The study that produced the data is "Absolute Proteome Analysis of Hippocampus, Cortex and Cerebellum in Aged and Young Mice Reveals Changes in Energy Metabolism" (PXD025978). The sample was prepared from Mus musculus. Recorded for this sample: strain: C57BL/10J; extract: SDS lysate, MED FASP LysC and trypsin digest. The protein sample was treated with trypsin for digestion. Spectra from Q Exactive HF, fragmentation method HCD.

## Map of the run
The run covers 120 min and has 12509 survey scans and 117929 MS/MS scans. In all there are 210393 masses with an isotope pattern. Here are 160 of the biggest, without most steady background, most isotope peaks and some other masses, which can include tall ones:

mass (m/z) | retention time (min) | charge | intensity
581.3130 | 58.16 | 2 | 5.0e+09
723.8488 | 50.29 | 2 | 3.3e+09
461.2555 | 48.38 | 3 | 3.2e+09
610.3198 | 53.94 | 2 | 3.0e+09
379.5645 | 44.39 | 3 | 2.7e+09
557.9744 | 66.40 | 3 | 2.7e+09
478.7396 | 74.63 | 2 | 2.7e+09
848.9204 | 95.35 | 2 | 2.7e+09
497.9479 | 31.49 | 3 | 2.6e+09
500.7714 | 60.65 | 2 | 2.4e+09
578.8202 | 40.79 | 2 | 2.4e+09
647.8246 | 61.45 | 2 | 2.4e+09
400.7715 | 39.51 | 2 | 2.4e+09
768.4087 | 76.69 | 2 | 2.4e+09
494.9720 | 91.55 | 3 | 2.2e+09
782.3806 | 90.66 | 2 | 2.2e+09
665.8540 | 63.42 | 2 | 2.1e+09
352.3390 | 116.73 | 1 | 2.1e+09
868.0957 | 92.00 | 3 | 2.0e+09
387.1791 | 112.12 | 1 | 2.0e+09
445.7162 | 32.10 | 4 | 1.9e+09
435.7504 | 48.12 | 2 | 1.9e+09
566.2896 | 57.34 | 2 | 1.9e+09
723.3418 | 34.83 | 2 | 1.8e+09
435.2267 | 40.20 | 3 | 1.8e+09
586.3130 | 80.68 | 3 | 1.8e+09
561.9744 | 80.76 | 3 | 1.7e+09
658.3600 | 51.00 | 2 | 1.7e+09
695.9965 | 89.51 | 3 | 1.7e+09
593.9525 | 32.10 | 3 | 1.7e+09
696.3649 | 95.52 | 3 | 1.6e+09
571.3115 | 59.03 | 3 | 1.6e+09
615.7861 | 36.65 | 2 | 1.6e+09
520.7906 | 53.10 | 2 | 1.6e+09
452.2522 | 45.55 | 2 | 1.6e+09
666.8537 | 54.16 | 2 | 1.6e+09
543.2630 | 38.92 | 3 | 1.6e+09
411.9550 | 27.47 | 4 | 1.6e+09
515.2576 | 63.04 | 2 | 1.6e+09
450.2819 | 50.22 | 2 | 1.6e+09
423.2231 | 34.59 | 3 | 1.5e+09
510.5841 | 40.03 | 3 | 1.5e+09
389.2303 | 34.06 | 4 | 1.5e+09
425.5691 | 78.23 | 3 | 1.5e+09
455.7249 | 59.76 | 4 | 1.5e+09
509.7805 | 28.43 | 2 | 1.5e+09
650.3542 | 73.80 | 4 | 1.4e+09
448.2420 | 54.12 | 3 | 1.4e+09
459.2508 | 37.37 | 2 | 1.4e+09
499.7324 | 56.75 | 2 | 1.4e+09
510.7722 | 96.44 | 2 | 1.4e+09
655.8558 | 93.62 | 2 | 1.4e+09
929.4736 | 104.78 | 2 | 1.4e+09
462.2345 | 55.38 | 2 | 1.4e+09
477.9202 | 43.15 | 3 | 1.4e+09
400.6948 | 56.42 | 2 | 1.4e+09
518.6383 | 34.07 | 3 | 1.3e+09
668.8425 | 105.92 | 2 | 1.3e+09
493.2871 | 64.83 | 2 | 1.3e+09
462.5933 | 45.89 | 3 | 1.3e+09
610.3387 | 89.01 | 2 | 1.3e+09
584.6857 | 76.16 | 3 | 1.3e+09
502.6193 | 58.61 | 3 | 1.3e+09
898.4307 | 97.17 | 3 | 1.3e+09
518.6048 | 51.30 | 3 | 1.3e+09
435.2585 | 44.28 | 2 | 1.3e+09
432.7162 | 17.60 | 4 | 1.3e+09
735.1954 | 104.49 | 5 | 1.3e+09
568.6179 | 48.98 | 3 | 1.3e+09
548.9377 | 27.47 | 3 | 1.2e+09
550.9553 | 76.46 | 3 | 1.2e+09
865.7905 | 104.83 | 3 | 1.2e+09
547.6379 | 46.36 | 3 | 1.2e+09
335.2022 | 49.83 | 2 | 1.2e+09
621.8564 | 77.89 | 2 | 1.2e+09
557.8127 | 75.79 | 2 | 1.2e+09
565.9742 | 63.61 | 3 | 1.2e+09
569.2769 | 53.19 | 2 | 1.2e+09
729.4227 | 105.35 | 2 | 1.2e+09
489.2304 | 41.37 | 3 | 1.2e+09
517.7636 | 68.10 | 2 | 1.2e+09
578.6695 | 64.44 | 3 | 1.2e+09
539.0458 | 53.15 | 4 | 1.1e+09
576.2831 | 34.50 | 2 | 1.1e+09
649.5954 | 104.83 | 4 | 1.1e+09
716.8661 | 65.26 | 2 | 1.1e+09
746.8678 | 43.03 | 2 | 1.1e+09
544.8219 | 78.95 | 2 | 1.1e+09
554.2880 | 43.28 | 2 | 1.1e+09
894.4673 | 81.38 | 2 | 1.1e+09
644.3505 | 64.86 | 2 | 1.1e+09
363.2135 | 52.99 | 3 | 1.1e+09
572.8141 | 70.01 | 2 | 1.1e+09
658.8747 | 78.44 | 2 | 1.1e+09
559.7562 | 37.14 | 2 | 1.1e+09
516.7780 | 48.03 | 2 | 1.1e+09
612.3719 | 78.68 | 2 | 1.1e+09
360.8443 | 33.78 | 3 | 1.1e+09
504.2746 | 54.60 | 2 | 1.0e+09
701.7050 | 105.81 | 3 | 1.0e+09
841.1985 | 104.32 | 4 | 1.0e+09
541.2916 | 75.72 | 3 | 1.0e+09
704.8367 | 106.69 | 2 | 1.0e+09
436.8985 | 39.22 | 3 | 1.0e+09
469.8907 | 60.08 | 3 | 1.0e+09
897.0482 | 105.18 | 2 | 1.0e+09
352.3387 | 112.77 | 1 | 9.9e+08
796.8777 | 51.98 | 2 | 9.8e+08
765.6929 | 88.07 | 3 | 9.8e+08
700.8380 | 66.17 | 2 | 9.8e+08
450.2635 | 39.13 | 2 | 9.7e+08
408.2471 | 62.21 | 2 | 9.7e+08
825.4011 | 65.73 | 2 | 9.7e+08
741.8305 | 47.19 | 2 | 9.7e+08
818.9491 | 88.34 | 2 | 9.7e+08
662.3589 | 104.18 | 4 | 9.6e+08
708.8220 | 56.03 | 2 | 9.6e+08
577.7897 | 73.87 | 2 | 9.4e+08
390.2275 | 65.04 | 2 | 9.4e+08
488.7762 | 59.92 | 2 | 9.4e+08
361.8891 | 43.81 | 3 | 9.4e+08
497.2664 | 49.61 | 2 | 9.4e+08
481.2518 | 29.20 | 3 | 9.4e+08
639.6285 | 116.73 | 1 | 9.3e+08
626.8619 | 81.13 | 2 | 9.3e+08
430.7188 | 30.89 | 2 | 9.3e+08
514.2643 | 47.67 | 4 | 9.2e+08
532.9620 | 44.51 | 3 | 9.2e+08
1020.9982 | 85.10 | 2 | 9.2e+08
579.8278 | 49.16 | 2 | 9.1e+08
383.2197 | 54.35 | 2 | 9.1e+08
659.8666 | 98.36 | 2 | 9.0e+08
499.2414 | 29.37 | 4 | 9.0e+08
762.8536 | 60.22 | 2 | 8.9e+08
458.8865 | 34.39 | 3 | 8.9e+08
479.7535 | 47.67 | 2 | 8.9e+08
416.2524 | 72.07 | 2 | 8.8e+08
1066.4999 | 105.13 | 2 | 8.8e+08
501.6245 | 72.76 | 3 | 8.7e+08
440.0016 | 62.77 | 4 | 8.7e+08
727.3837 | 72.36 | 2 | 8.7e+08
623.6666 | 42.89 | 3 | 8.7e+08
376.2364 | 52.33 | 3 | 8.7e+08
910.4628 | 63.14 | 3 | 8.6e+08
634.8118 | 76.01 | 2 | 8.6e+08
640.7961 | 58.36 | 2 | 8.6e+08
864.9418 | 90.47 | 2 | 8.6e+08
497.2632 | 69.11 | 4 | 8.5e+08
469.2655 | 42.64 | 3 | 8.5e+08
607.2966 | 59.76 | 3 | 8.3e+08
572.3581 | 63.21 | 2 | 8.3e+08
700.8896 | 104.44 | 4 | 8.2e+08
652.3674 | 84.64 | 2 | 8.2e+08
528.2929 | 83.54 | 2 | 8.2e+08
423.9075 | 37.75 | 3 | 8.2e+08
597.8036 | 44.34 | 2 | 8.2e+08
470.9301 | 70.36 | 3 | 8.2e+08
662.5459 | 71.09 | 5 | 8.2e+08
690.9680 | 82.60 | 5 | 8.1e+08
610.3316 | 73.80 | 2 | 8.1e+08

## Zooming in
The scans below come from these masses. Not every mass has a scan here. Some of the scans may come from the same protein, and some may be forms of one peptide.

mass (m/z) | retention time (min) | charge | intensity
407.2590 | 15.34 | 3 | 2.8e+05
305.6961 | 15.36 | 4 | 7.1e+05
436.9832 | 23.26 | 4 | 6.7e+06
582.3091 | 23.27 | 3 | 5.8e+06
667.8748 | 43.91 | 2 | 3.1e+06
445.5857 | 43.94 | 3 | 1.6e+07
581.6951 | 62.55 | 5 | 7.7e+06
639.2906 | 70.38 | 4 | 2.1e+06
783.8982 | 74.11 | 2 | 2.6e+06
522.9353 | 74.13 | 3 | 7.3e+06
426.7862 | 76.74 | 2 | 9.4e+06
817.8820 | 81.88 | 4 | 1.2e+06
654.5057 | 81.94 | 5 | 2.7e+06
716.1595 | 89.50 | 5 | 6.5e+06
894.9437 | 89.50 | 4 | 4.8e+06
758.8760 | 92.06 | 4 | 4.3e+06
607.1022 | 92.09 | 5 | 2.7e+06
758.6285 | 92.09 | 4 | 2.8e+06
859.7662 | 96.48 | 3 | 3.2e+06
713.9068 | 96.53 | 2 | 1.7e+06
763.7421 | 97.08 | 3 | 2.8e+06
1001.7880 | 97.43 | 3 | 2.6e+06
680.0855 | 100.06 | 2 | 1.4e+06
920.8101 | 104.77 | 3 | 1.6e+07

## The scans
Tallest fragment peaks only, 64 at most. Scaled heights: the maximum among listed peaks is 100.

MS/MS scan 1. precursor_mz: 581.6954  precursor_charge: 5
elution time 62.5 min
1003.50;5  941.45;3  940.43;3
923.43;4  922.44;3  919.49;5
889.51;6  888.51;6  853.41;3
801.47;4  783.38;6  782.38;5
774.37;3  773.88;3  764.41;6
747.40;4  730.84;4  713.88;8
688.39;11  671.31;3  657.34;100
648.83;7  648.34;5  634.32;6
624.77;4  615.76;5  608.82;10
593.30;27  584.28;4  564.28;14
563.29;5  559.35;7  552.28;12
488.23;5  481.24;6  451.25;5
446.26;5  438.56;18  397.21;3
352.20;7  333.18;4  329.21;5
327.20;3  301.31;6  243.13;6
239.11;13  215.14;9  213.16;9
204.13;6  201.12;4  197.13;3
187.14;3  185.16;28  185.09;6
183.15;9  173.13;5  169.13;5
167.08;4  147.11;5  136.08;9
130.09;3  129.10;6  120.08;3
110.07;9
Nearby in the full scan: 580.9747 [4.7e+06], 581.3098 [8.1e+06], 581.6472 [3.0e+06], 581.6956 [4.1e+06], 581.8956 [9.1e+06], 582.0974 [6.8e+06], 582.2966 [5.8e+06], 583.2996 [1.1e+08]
Interpreted peaks:
immonium H	110.07
immonium F	120.08
y1-H2O	129.10
y1-NH3	130.09
immonium Y	136.08
y1	147.11
int IS-CO	173.13
a2	185.16
int TL-CO	187.14
int TL-H2O	197.13
int IS	201.12
b2	213.16
int TL	215.14
b3	327.20
y5^2+	329.21
y11^3+	438.56
y7^2+	451.25
y9^2+	552.28
y10^2+	608.82
y11-H2O^2+	648.34
y11-NH3^2+	648.83
y11^2+	657.34
y12^2+	713.88
b14-H2O^2+	730.84
y13^2+	764.41
b9	1003.50
Peptide call: VINAAHSFYN[Deamidated]GTTTLPISDEDRTPRK (confidence 75%) or something unlisted (confidence 25%)
From: GMP synthase [glutamine-hydrolyzing] (Gmps, Q3THK7), if the peptide is right

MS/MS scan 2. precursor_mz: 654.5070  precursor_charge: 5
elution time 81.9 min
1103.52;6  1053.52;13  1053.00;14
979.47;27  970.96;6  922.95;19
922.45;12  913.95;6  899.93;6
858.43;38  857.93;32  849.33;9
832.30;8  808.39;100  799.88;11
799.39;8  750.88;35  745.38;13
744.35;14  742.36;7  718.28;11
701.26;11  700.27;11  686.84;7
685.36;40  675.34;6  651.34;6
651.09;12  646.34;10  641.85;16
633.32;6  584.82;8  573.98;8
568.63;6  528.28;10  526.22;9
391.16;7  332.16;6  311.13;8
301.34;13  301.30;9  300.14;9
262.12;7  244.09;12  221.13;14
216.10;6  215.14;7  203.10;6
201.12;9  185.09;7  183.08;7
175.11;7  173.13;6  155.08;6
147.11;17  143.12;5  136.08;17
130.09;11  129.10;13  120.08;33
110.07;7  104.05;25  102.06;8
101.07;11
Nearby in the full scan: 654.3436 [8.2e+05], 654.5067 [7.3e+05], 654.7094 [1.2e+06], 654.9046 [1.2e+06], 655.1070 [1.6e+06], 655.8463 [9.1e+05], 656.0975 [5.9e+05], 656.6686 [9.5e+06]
Interpreted peaks:
immonium Q	101.07
a1	102.06
immonium M	104.05
immonium H	110.07
immonium F	120.08
y1-H2O	129.10
y1-NH3	130.09
y1	147.11
int TT-CO	175.11
b2-H2O	183.08
int TT-H2O	185.09
int TT	203.10
int LT	215.14
int NT	216.10
int NE	244.09
int FN	262.12
b3-H2O	311.13
int FNE	391.16
b5-H2O	526.22
y8^2+	528.28
y9^2+	584.82
y10^2+	641.85
y11^2+	685.36
b7-H2O	700.27
b7-NH3	701.26
b7	718.28
y12-NH3^2+	742.36
y12^2+	750.88
y13-H2O^2+	799.39
y13-NH3^2+	799.88
y13^2+	808.39
b8-NH3	832.30
b8	849.33
y14^2+	857.93
y14^2+ isotope	858.43
y15-NH3^2+	913.95
y15^2+	922.45
y15^2+ isotope	922.95
y16-NH3^2+	970.96
y16^2+	979.47
y17^2+	1053.00
y18^2+	1103.52
Peptide call: EAQNTCAMLTTFNEVDMSNIQEMRARHK (confidence 99%)
From: Dihydrolipoyllysine-residue succinyltransferase component of 2-oxoglutarate dehydrogenase complex, mitochondrial (Dlst, Q9D2G2)

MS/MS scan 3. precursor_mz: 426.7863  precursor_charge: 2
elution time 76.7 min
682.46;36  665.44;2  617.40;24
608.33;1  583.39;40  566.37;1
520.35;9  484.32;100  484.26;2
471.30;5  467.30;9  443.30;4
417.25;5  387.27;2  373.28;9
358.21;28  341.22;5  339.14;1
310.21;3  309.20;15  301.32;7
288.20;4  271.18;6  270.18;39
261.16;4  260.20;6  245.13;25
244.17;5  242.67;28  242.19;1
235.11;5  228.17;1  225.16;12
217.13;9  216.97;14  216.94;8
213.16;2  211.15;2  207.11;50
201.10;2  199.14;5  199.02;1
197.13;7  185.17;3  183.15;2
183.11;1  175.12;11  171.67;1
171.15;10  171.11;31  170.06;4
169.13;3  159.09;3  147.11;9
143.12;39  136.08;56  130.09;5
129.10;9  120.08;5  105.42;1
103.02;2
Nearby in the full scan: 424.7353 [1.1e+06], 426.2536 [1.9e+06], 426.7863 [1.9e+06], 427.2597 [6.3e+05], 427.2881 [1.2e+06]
Interpreted peaks:
a2	143.12
int VP-CO	169.13
b2	171.11
int VV-CO	171.15
y1	175.12
int LV-CO	185.17
int VP	197.13
int VV	199.14
int LV	213.16
a3	242.19
y4^2+	242.67
b3	270.18
y2-NH3	271.18
y2	288.20
int PVI	310.21
y3	387.27
y4-NH3	467.30
y4	484.32
y5	583.39
y6-NH3	665.44
y6	682.46
Peptide call: GLVVPVIR (confidence 99%)
From: Dihydrolipoyllysine-residue succinyltransferase component of 2-oxoglutarate dehydrogenase complex, mitochondrial (Dlst, Q9D2G2)

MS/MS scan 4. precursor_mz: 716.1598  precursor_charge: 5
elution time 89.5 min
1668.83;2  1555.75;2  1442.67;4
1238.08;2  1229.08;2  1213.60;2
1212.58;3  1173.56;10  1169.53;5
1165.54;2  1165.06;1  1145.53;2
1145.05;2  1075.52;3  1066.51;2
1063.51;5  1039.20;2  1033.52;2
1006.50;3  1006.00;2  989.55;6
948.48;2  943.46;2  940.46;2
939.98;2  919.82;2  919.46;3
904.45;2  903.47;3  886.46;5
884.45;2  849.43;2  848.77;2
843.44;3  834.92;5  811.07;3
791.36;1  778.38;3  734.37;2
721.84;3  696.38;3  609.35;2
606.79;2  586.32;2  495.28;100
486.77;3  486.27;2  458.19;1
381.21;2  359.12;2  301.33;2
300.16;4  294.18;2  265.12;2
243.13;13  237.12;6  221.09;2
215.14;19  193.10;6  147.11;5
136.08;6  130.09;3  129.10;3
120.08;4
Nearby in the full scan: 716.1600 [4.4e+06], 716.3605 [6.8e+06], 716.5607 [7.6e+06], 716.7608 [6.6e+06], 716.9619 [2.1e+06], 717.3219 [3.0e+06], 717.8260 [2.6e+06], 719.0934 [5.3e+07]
Interpreted peaks:
immonium F	120.08
y1-H2O	129.10
y1-NH3	130.09
immonium Y	136.08
y1	147.11
int GY-CO	193.10
a2	215.14
int GY	221.09
b2	243.13
y2	294.18
b3	300.16
int DDQ	359.12
y3	381.21
int DDQV	458.19
y8-H2O^2+	486.27
y8-NH3^2+	486.77
y8^2+	495.28
int PRNQIS	696.38
y19^3+	734.37
y21^3+	811.07
y22^3+	848.77
y23^3+	886.46
y8	989.55
Peptide call: IEGYDDQVLITEHGDLGNSRFLDPRNQISFK (confidence 90%)
From: F-actin-capping protein subunit alpha-1 (Capza1, P47753)

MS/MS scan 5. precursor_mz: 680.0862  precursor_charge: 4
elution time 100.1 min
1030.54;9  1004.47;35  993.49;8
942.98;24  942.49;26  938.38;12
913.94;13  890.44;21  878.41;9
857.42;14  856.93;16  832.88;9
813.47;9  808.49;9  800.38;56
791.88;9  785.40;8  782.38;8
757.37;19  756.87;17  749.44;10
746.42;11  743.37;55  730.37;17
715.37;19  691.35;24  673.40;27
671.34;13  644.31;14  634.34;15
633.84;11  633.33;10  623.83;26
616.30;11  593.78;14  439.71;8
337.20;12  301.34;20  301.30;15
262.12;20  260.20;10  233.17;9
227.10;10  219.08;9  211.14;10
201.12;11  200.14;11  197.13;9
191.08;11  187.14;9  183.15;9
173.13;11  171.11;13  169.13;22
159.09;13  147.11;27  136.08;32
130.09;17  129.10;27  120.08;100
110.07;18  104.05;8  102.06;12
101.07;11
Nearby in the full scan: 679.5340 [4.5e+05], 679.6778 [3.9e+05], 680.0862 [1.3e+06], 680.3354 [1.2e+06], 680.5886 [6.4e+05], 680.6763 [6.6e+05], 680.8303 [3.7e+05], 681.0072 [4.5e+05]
Interpreted peaks:
immonium Q	101.07
immonium E	102.06
immonium M	104.05
immonium F	120.08
y1-H2O	129.10
y1-NH3	130.09
y1	147.11
a6	616.30
y11^2+	633.84
y11^2+ isotope	634.34
b6	644.31
y12^2+	691.35
a7	715.37
b7	743.37
y13^2+	756.87
y13^2+ isotope	757.37
y14-NH3^2+	791.88
y14^2+	800.38
y15^2+	856.93
b23^3+	857.42
b8	890.44
y16^2+	913.94
b9	1004.47
Peptide call: SVREDGVFNISMDNTCSLFRGLQK via the M+1 peak (confidence 90%)
From: GMP synthase [glutamine-hydrolyzing] (Gmps, Q3THK7)

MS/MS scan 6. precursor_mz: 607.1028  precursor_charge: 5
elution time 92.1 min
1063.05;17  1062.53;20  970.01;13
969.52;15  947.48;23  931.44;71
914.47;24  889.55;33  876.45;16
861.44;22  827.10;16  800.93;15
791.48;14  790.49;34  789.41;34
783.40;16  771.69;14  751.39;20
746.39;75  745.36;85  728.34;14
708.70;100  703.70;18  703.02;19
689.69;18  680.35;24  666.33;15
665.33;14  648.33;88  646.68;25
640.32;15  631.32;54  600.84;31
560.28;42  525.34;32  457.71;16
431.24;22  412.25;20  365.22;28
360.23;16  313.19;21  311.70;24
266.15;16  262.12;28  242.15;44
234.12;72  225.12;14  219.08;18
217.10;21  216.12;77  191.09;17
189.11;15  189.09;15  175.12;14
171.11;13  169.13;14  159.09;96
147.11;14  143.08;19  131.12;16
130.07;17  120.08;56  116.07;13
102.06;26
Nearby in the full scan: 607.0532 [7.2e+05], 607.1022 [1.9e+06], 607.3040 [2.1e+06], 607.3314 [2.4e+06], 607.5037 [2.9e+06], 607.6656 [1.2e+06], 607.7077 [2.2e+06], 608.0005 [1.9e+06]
Interpreted peaks:
immonium E	102.06
immonium F	120.08
y1	147.11
a2	234.12
b2	262.12
y16^3+	646.68
y17^3+	689.69
y18^3+	708.70
y19^3+	746.39
y6	789.41
y21^3+	827.10
y22^3+	861.44
y7	876.45
y8	947.48
y16^2+	969.52
y18^2+	1062.53
Peptide call: NFSTCLELGESLLQRQHQASDEIREK (confidence 90%)
From: Spectrin beta chain, erythrocytic (Sptb, P15508)
Further peaks fit a co-eluting peptide: LQAVLPPAVWNAEQQR (3+, m/z 607.33): y1 175.12, b2 242.15, b3 313.19, b4 412.25, y3 431.24, b5 525.34, y4 560.28, y5 631.32, y6 745.36, b9 889.55, y7 931.44

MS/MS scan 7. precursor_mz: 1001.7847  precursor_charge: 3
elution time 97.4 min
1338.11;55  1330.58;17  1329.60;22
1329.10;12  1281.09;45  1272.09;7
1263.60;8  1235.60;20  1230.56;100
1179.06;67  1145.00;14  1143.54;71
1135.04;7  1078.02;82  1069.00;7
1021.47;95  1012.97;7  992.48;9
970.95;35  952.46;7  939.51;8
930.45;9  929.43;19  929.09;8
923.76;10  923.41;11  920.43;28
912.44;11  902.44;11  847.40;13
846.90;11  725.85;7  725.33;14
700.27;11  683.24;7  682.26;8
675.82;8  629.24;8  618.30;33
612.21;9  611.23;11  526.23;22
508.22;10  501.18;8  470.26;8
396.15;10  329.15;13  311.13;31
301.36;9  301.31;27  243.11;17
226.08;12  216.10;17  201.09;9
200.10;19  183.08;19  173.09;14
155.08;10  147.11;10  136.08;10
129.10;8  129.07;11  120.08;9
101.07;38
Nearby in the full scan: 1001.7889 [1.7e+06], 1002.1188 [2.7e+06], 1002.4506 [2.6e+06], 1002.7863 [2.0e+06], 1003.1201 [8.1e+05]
Against scan 2, this peptide measures about 265.17 Da lighter. Shifted by that mass, divided by the ion's charge: scan 2's y12^2+ to 618.30 (y10^2+ here), y13^2+ to 675.82 (y11^2+ here), y16^2+ to 846.90 (y14^2+ here), y17^2+ to 920.43 (y15^2+ here), y18^2+ to 970.95 (y16^2+ here).
Interpreted peaks:
immonium Q	101.07
immonium F	120.08
a2	173.09
b2-H2O	183.08
int AQ	200.10
b2	201.09
int NT	216.10
int QN	243.11
b3-H2O	311.13
b3	329.15
b5-H2O	526.23
y10^2+	618.30
b6-H2O	629.24
y11^2+	675.82
b7-H2O	700.27
y14^2+	846.90
y14^2+ isotope	847.40
y15^2+	920.43
y16^2+	970.95
y17-NH3^2+	1012.97
y17^2+	1021.47
y18-H2O^2+	1069.00
y18^2+	1078.02
y19-NH3^2+	1135.04
y19^2+	1143.54
y20^2+	1179.06
y21^2+	1230.56
y10	1235.60
y22-H2O^2+	1272.09
y22^2+	1281.09
y23-H2O^2+	1329.10
y23-NH3^2+	1329.60
y23^2+	1338.11
Peptide call: EAQNTCAMLTTFNEVDMSNIQEMRAR (confidence 99%)
From: Dihydrolipoyllysine-residue succinyltransferase component of 2-oxoglutarate dehydrogenase complex, mitochondrial (Dlst, Q9D2G2)

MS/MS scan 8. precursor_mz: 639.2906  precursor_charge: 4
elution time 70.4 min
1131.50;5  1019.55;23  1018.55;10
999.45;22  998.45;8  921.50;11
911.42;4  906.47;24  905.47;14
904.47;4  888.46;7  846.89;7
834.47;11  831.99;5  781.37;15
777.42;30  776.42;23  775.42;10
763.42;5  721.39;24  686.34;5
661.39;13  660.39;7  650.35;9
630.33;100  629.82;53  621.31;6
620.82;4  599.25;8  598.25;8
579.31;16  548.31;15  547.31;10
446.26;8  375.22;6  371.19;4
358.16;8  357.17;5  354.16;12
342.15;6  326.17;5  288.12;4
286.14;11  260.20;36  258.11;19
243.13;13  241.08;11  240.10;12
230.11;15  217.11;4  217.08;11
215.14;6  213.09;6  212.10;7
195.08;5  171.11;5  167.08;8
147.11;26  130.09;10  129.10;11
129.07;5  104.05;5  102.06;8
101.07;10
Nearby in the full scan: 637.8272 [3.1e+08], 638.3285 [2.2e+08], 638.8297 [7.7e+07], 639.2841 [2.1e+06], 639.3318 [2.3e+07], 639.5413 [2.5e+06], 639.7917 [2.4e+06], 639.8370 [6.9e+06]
Interpreted peaks:
immonium Q	101.07
a1	102.06
immonium M	104.05
y1-H2O	129.10
y1-NH3	130.09
y1	147.11
b3-H2O	342.15
y6	763.42
y13^2+	781.37
y14^2+	846.89
y15^2+	911.42
Peptide call: EMVASSQEMGQDFDHVTMLRDK (confidence 60%) or something unlisted (confidence 40%)
From: Spectrin beta chain, erythrocytic (Sptb, P15508), if the peptide is right

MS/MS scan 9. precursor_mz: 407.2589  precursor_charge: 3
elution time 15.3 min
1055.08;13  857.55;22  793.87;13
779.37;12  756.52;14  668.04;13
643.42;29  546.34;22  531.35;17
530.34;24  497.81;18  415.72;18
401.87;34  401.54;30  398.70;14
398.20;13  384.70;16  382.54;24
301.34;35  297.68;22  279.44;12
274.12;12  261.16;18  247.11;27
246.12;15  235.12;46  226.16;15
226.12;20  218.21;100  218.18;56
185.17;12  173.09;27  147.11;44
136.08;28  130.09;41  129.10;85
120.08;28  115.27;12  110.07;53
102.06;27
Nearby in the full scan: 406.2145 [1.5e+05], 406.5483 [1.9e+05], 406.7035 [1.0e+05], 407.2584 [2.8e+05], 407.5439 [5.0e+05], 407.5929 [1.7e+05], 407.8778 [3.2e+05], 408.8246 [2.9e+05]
Interpreted peaks:
immonium H	110.07
y1-H2O	129.10
y1-NH3	130.09
y1	147.11
b2	226.16
y8^2+	497.81
y4	530.34
y9^2+	546.34
y5	643.42
y6	756.52
y7	857.55
Peptide call: KPHTLLQRVK (confidence 99%)
From: GMP synthase [glutamine-hydrolyzing] (Gmps, Q3THK7)

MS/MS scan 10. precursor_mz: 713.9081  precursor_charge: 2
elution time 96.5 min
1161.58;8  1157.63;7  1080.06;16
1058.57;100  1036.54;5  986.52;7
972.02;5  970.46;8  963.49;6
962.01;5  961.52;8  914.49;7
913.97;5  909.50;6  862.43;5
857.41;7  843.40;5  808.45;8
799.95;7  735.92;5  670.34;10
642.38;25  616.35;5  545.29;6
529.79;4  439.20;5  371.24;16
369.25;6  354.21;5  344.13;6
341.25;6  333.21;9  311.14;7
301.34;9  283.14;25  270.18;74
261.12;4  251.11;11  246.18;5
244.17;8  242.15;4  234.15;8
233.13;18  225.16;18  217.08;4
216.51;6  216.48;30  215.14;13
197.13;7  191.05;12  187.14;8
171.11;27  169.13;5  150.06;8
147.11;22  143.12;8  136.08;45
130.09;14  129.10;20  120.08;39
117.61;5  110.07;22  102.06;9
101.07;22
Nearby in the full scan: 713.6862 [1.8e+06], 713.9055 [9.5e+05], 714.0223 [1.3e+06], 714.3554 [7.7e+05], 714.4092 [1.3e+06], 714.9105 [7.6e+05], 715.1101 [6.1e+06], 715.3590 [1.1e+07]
Relative to scan 3, this peptide measures about 574.24 Da heavier. The peaks in common include scan 3's b2 and b3. Shifted by that mass, divided by the ion's charge: that scan's y3 to 961.52 (y8 here), y4 to 1058.57 (y9 here), y4^2+ to 529.79 (y9^2+ here), y5 to 1157.63 (y10 here).
Interpreted peaks:
immonium E	102.06
a2	143.12
y1	150.06
b2	171.11
y2	251.11
b3	270.18
a4	341.25
b4	369.25
y9^2+	529.79
y8	961.52
y9	1058.57
y10	1157.63
Peptide call: GLVVPVIRNVETM (confidence 99%)
From: Dihydrolipoyllysine-residue succinyltransferase component of 2-oxoglutarate dehydrogenase complex, mitochondrial (Dlst, Q9D2G2)

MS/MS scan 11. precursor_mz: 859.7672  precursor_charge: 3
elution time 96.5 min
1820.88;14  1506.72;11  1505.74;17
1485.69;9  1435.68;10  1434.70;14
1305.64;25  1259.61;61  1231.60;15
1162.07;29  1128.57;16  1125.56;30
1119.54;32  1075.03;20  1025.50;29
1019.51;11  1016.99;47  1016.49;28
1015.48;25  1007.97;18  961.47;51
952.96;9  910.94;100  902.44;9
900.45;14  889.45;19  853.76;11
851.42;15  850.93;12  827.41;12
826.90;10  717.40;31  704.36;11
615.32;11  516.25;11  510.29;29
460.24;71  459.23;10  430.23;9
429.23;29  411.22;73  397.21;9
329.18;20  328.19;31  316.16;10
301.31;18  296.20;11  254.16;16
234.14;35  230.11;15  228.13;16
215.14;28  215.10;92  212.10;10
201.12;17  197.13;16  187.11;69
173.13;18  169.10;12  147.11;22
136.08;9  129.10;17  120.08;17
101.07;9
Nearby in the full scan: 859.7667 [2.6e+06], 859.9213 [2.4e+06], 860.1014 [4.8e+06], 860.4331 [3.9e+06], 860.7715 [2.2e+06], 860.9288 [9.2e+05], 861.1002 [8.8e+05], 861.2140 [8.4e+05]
Interpreted peaks:
immonium Q	101.07
immonium F	120.08
y1-H2O	129.10
y1	147.11
int PA	169.10
int TV-CO	173.13
a2	187.11
int IT-H2O	197.13
int TV	201.12
int QT-H2O	212.10
b2	215.10
int IT	215.14
int VQ	228.13
int QT	230.11
int PAF	316.16
b3	328.19
int TVQ	329.18
b4-H2O	411.22
b4	429.23
int TVQT	430.23
b5-H2O	510.29
int PAFAE	516.25
y5	717.40
y14^2+	826.90
y14^2+ isotope	827.41
precursor-H2O^3+	853.76
y7	889.45
y16^2+	910.94
y17-NH3^2+	952.96
y17^2+	961.47
y18-H2O^2+	1016.49
y18-NH3^2+	1016.99
y18^2+	1025.50
y19^2+	1075.03
y9	1119.54
y20^2+	1125.56
y11	1305.64
y16	1820.88
Peptide call: DVITVQTPAFAESVTEGDVRWEK (confidence 99%)
From: Dihydrolipoyllysine-residue succinyltransferase component of 2-oxoglutarate dehydrogenase complex, mitochondrial (Dlst, Q9D2G2)

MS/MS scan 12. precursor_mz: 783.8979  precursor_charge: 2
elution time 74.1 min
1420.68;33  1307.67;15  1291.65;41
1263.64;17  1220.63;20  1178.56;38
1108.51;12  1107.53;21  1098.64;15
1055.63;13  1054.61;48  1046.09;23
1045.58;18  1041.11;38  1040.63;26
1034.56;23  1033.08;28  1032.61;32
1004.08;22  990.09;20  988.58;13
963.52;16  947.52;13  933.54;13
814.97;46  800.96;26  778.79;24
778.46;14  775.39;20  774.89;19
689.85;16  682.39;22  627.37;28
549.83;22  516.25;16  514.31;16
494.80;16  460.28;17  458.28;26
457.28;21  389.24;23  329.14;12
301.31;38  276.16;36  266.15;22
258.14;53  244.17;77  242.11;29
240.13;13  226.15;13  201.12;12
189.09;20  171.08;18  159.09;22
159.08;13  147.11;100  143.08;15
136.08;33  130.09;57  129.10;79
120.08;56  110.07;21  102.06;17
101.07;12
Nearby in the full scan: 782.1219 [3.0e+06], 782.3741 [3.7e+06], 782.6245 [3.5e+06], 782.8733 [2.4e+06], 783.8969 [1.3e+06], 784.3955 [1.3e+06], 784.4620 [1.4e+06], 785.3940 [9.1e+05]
Interpreted peaks:
immonium E	102.06
immonium F	120.08
y1-H2O	129.10
y1-NH3	130.09
int AA	143.08
y1	147.11
int AS	159.08
immonium W	159.09
b2-H2O	171.08
b2	189.09
b3-H2O	242.11
y2-H2O	258.14
y2	276.16
b4-H2O	329.14
y3	389.24
y4	460.28
y12^2+	689.85
precursor-H2O^2+	774.89
precursor-NH3^2+	775.39
y8	963.52
y9	1034.56
b10	1107.53
b11	1178.56
y10	1220.63
a12	1263.64
b12	1291.65
y11	1307.67
b13	1420.68
Peptide call: STASWAERFAALEK (confidence 99%)
From: Spectrin beta chain, erythrocytic (Sptb, P15508)

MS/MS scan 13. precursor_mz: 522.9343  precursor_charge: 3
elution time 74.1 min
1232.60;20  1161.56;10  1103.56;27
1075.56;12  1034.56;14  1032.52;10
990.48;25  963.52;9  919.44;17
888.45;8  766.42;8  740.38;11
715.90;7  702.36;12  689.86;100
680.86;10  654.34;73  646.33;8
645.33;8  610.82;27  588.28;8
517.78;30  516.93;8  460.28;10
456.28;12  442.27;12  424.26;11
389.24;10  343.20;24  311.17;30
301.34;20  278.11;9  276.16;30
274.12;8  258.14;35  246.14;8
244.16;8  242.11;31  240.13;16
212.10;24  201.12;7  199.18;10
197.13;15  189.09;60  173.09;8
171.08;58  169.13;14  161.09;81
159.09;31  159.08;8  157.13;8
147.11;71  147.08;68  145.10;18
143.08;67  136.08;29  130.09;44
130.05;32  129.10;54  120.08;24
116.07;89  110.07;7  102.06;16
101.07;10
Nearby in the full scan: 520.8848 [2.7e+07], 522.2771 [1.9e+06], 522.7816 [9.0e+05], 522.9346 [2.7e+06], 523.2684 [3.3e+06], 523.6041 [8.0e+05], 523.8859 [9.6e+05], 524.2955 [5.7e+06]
Same neutral mass as scan 12, at another charge and at about the same time. The peaks in common include that scan's b2, y1, y2, y3, y8, y9 and y12^2+.
Interpreted peaks:
immonium E	102.06
immonium F	120.08
y1-H2O	129.10
y1-NH3	130.09
int AA	143.08
int TA-CO	145.10
y1	147.11
int AS	159.08
immonium W	159.09
a2	161.09
b2-H2O	171.08
int TA	173.09
b2	189.09
b3-H2O	242.11
y2-H2O	258.14
int SW	274.12
y2	276.16
y3	389.24
y4-H2O	442.27
precursor-H2O^3+	516.93
y9^2+	517.78
y10^2+	610.82
y11-H2O^2+	645.33
b12^2+	646.33
y11^2+	654.34
y12-H2O^2+	680.86
y12^2+	689.86
y13^2+	740.38
y8	963.52
y9	1034.56
Peptide call: STASWAERFAALEK (confidence 99%)
From: Spectrin beta chain, erythrocytic (Sptb, P15508)

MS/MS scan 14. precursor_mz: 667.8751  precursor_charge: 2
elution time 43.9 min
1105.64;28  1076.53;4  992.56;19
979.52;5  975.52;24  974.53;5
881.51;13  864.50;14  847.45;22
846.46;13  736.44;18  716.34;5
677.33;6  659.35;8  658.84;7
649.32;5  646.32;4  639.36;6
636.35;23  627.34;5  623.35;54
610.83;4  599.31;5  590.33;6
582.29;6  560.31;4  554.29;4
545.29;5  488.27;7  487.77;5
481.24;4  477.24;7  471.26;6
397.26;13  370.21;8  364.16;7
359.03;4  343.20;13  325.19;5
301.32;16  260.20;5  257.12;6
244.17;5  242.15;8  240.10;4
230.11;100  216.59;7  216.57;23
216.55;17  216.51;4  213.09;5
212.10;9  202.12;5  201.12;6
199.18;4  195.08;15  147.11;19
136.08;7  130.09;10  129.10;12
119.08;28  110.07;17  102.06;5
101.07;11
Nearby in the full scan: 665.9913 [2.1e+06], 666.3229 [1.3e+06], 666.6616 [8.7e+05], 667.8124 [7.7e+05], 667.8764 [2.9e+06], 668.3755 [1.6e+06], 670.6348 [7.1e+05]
Interpreted peaks:
immonium Q	101.07
immonium E	102.06
immonium H	110.07
y1-H2O	129.10
y1-NH3	130.09
y1	147.11
a2	202.12
b2-H2O	212.10
b2-NH3	213.09
b2	230.11
int QI	242.15
int QQ	257.12
y2	260.20
b3-H2O	325.19
b3	343.20
int PEH	364.16
int QIQ	370.21
y3	397.26
b4	471.26
int LPEH	477.24
y8-H2O^2+	487.77
b5-NH3	582.29
b5	599.31
y5	623.35
y6	736.44
y7	864.50
y8-NH3	975.52
y8	992.56
y9	1105.64
Peptide call: TQIQQLPEHIK (confidence 99%)
From: Small ribosomal subunit protein uS10m (Mrps10, Q80ZK0)

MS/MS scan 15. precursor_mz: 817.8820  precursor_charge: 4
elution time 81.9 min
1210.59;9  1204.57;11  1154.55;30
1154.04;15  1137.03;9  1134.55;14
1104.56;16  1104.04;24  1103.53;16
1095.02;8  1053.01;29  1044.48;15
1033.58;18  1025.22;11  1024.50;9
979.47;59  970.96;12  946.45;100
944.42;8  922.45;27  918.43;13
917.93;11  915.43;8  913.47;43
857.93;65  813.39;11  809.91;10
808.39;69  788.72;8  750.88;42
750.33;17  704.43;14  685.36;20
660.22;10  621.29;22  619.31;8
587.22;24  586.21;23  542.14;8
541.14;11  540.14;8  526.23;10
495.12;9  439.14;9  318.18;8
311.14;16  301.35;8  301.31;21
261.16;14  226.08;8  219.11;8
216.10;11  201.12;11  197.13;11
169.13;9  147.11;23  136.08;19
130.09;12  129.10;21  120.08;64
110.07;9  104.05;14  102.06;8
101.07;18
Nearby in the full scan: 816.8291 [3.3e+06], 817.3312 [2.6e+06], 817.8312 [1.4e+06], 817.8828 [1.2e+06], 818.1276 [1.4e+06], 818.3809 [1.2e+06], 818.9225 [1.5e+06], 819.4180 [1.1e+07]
Same neutral mass as scan 2, in a different charge state and at about the same time. Recurring here: that scan's y11^2+, y12^2+, y13^2+, y14^2+, y15^2+, y16^2+, y17^2+ and y18^2+.
Interpreted peaks:
immonium Q	101.07
a1	102.06
immonium M	104.05
immonium H	110.07
immonium F	120.08
y1-H2O	129.10
y1-NH3	130.09
y1	147.11
int NT	216.10
b3-H2O	311.14
b5-H2O	526.23
y11^2+	685.36
y12^2+	750.88
y13^2+	808.39
y14^2+	857.93
y15^2+	922.45
y16-NH3^2+	970.96
y16^2+	979.47
y17-NH3^2+	1044.48
y17^2+	1053.01
y18-NH3^2+	1095.02
y18^2+	1103.53
y19^2+	1154.04
y19^2+ isotope	1154.55
y20^2+	1210.59
Peptide call: EAQNTCAMLTTFNEVDMSNIQEMRARHK (confidence 90%)
From: Dihydrolipoyllysine-residue succinyltransferase component of 2-oxoglutarate dehydrogenase complex, mitochondrial (Dlst, Q9D2G2)

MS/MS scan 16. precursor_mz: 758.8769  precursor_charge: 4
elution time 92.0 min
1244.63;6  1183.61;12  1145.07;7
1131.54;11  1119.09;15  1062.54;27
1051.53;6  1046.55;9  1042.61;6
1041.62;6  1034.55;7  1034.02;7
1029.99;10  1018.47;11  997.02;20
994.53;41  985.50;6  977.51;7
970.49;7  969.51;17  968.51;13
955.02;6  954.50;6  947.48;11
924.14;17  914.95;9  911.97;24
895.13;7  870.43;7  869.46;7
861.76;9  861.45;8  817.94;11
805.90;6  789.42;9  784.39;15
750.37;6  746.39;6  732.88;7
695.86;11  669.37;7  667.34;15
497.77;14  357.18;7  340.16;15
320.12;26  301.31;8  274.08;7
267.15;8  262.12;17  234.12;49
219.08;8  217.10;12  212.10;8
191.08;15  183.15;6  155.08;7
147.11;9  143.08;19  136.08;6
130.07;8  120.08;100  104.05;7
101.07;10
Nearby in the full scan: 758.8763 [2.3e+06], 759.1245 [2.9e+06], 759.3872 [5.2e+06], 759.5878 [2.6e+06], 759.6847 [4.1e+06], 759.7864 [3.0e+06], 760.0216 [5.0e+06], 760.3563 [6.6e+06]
Interpreted peaks:
immonium Q	101.07
immonium F	120.08
y1	147.11
a2	234.12
b2	262.12
y19^3+	746.39
y6	789.42
y22^3+	861.45
y14^2+	869.46
y23^3+	895.13
y24^3+	924.14
y8	947.48
y16^2+	969.51
y17^2+	1034.02
y18^2+	1062.54
y19^2+	1119.09
y20^2+	1183.61
Peptide call: NFSTCLELGESLLQRQHQASDEIREK via the M+1 peak (confidence 90%)
From: Spectrin beta chain, erythrocytic (Sptb, P15508)

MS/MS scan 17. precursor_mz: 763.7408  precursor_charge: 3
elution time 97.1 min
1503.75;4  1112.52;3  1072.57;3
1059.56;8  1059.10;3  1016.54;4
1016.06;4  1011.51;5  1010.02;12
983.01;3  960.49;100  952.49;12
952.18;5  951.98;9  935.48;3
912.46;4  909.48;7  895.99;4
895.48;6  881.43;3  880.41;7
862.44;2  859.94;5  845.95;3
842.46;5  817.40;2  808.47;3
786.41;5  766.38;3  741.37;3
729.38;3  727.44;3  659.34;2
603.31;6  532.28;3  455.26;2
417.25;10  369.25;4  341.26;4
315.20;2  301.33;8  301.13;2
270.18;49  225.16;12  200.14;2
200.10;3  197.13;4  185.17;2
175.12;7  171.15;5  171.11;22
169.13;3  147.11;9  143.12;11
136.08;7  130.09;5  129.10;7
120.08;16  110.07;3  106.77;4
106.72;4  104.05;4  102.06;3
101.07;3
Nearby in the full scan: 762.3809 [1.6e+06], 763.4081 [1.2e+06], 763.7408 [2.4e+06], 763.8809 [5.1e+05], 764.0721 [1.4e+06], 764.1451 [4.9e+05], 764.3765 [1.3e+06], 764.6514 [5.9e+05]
Interpreted peaks:
immonium E	102.06
immonium M	104.05
immonium Y	136.08
a2	143.12
int VP-CO	169.13
b2	171.11
y1	175.12
int VP	197.13
b3	270.18
b4	369.25
y3	417.25
y4	532.28
y5	603.31
y6	766.38
y7	880.41
y16-NH3^2+	951.98
y16-NH3^2+ isotope	952.49
y16^2+	960.49
y17^2+	1010.02
y18^2+	1059.56
Peptide call: GLVVPVIRNVETMNYADIER via the M+1 peak (confidence 99%)
From: Dihydrolipoyllysine-residue succinyltransferase component of 2-oxoglutarate dehydrogenase complex, mitochondrial (Dlst, Q9D2G2)

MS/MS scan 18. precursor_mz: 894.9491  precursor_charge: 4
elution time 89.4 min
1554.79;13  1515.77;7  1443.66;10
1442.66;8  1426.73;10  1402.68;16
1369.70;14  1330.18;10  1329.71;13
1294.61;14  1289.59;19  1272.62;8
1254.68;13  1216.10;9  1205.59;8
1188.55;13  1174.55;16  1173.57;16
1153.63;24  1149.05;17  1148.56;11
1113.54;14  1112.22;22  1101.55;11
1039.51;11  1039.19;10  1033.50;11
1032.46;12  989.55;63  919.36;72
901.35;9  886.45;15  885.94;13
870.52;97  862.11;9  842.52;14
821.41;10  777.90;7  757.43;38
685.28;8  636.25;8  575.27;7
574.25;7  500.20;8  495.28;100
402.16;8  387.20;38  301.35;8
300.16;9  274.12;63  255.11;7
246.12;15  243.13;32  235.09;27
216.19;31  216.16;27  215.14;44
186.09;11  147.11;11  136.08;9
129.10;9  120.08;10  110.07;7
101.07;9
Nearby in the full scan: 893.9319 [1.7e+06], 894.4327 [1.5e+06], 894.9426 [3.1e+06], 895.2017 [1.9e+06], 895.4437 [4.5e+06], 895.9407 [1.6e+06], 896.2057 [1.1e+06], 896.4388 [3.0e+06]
Same neutral mass as scan 4, at another charge and at about the same time. Shared peaks include scan 4's b2, b3, y1, y8 and y8^2+.
Interpreted peaks:
immonium Q	101.07
immonium H	110.07
immonium F	120.08
y1-H2O	129.10
immonium Y	136.08
y1	147.11
a2	215.14
b2	243.13
b3	300.16
y8^2+	495.28
y8	989.55
y29^3+	1112.22
y21^2+	1216.10
b23^2+	1294.61
Peptide call: IEGYDDQVLITEHGDLGNSRFLDPRNQISFK (confidence 60%) or something unlisted (confidence 40%)
From: F-actin-capping protein subunit alpha-1 (Capza1, P47753), if the peptide is right

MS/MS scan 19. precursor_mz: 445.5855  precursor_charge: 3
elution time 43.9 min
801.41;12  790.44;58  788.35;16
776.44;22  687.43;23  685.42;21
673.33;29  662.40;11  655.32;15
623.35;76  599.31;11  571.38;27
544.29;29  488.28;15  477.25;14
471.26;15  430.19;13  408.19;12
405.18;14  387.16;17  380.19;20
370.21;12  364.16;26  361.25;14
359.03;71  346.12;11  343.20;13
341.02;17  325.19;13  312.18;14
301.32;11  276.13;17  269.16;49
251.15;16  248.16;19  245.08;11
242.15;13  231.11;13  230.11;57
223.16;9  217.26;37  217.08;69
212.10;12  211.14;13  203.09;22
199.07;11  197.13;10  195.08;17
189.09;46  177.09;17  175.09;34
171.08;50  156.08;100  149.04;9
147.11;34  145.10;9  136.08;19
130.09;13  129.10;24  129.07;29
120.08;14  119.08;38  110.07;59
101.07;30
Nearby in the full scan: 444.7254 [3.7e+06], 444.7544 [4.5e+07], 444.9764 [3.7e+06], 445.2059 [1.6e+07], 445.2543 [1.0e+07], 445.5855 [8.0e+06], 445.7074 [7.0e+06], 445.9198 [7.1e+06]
Same neutral mass as scan 14, in a different charge state and at about the same time. Recurring here: scan 14's b2, b3, b4, b5, y1 and y5.
Interpreted peaks:
immonium Q	101.07
immonium H	110.07
y1-H2O	129.10
y1-NH3	130.09
y1	147.11
b2-H2O	212.10
b2	230.11
y5^2+	312.18
b3-H2O	325.19
b3	343.20
b4	471.26
b5	599.31
y5	623.35
Peptide call: TQIQQLPEHIK (confidence 99%)
From: Small ribosomal subunit protein uS10m (Mrps10, Q80ZK0)

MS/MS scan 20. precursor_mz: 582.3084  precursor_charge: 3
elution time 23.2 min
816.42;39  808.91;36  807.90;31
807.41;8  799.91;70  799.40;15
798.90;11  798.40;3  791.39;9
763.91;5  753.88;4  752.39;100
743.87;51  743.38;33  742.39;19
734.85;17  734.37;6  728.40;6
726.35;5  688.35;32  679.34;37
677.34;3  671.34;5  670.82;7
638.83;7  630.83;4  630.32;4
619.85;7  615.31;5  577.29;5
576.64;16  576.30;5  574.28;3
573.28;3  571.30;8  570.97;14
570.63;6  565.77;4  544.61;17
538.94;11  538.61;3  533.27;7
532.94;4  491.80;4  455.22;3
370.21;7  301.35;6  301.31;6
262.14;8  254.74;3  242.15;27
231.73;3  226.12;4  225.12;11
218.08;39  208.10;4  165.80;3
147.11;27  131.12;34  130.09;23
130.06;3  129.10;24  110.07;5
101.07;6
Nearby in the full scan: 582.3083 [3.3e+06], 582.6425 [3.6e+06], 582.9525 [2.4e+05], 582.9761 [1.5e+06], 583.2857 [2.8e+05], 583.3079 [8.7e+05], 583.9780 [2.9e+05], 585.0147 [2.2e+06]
Interpreted peaks:
immonium Q	101.07
y1-H2O	129.10
y1-NH3	130.09
y1	147.11
b2-NH3	225.12
b2	242.15
y2	262.14
b3	370.21
y13^3+	544.61
y9-H2O^2+	573.28
precursor-H2O^3+	576.30
precursor-NH3^3+	576.64
b10^2+	619.85
y10-NH3^2+	630.32
y10^2+	638.83
b12^2+	742.39
y12-H2O^2+	743.38
y12-NH3^2+	743.87
y12^2+	752.39
b13-NH3^2+	791.39
b13^2+	799.91
y13-H2O^2+	807.41
y13-NH3^2+	807.90
y13^2+	816.42
Peptide call: LQQVISRRQEMNDK (confidence 95%)
From: Spectrin beta chain, erythrocytic (Sptb, P15508)

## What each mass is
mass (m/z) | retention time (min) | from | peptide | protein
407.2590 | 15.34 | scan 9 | KPHTLLQRVK | Gmps
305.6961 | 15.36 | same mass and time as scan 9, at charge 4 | KPHTLLQRVK | Gmps
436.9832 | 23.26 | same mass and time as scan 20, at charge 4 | LQQVISRRQEMNDK | Sptb
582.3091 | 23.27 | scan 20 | LQQVISRRQEMNDK | Sptb
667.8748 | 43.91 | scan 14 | TQIQQLPEHIK | Mrps10
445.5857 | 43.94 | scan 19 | TQIQQLPEHIK | Mrps10
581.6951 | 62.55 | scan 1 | VINAAHSFYN[Deamidated]GTTTLPISDEDRTPRK (uncertain) | Gmps, if the peptide is right
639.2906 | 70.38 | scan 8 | EMVASSQEMGQDFDHVTMLRDK (uncertain) | Sptb, if the peptide is right
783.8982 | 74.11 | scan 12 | STASWAERFAALEK | Sptb
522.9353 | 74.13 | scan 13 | STASWAERFAALEK | Sptb
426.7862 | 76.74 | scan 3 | GLVVPVIR | Dlst
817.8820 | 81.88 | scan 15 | EAQNTCAMLTTFNEVDMSNIQEMRARHK | Dlst
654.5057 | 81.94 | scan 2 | EAQNTCAMLTTFNEVDMSNIQEMRARHK | Dlst
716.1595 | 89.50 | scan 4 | IEGYDDQVLITEHGDLGNSRFLDPRNQISFK | Capza1
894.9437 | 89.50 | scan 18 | IEGYDDQVLITEHGDLGNSRFLDPRNQISFK (uncertain) | Capza1, if the peptide is right
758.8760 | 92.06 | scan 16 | NFSTCLELGESLLQRQHQASDEIREK via the M+1 peak | Sptb
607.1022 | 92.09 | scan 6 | NFSTCLELGESLLQRQHQASDEIREK | Sptb
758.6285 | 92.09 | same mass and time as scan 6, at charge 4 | NFSTCLELGESLLQRQHQASDEIREK | Sptb
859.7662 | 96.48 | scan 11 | DVITVQTPAFAESVTEGDVRWEK | Dlst
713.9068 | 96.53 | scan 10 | GLVVPVIRNVETM | Dlst
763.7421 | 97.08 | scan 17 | GLVVPVIRNVETMNYADIER via the M+1 peak | Dlst
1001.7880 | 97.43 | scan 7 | EAQNTCAMLTTFNEVDMSNIQEMRAR | Dlst
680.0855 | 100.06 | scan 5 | SVREDGVFNISMDNTCSLFRGLQK via the M+1 peak | Gmps
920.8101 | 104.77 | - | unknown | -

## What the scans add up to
- Scans 2, 3, 7, 10, 11, 15 and 17: 6 peptides of Dihydrolipoyllysine-residue succinyltransferase component of 2-oxoglutarate dehydrogenase complex, mitochondrial (Dlst, Q9D2G2). These scans cover residues 70-92, 241-268 and 327-346 of its 454 residues.
- Scans 5 and 9: 2 peptides of GMP synthase [glutamine-hydrolyzing] (Gmps, Q3THK7). These scans cover residues 122-145 and 478-487 of its 693 residues. Scan 1 may belong here too.
- Scans 6, 12, 13, 16 and 20: 3 peptides of Spectrin beta chain, erythrocytic (Sptb, P15508). These scans cover residues 1949-1988 and 2048-2061 of its 2128 residues. Scan 8 may belong here too.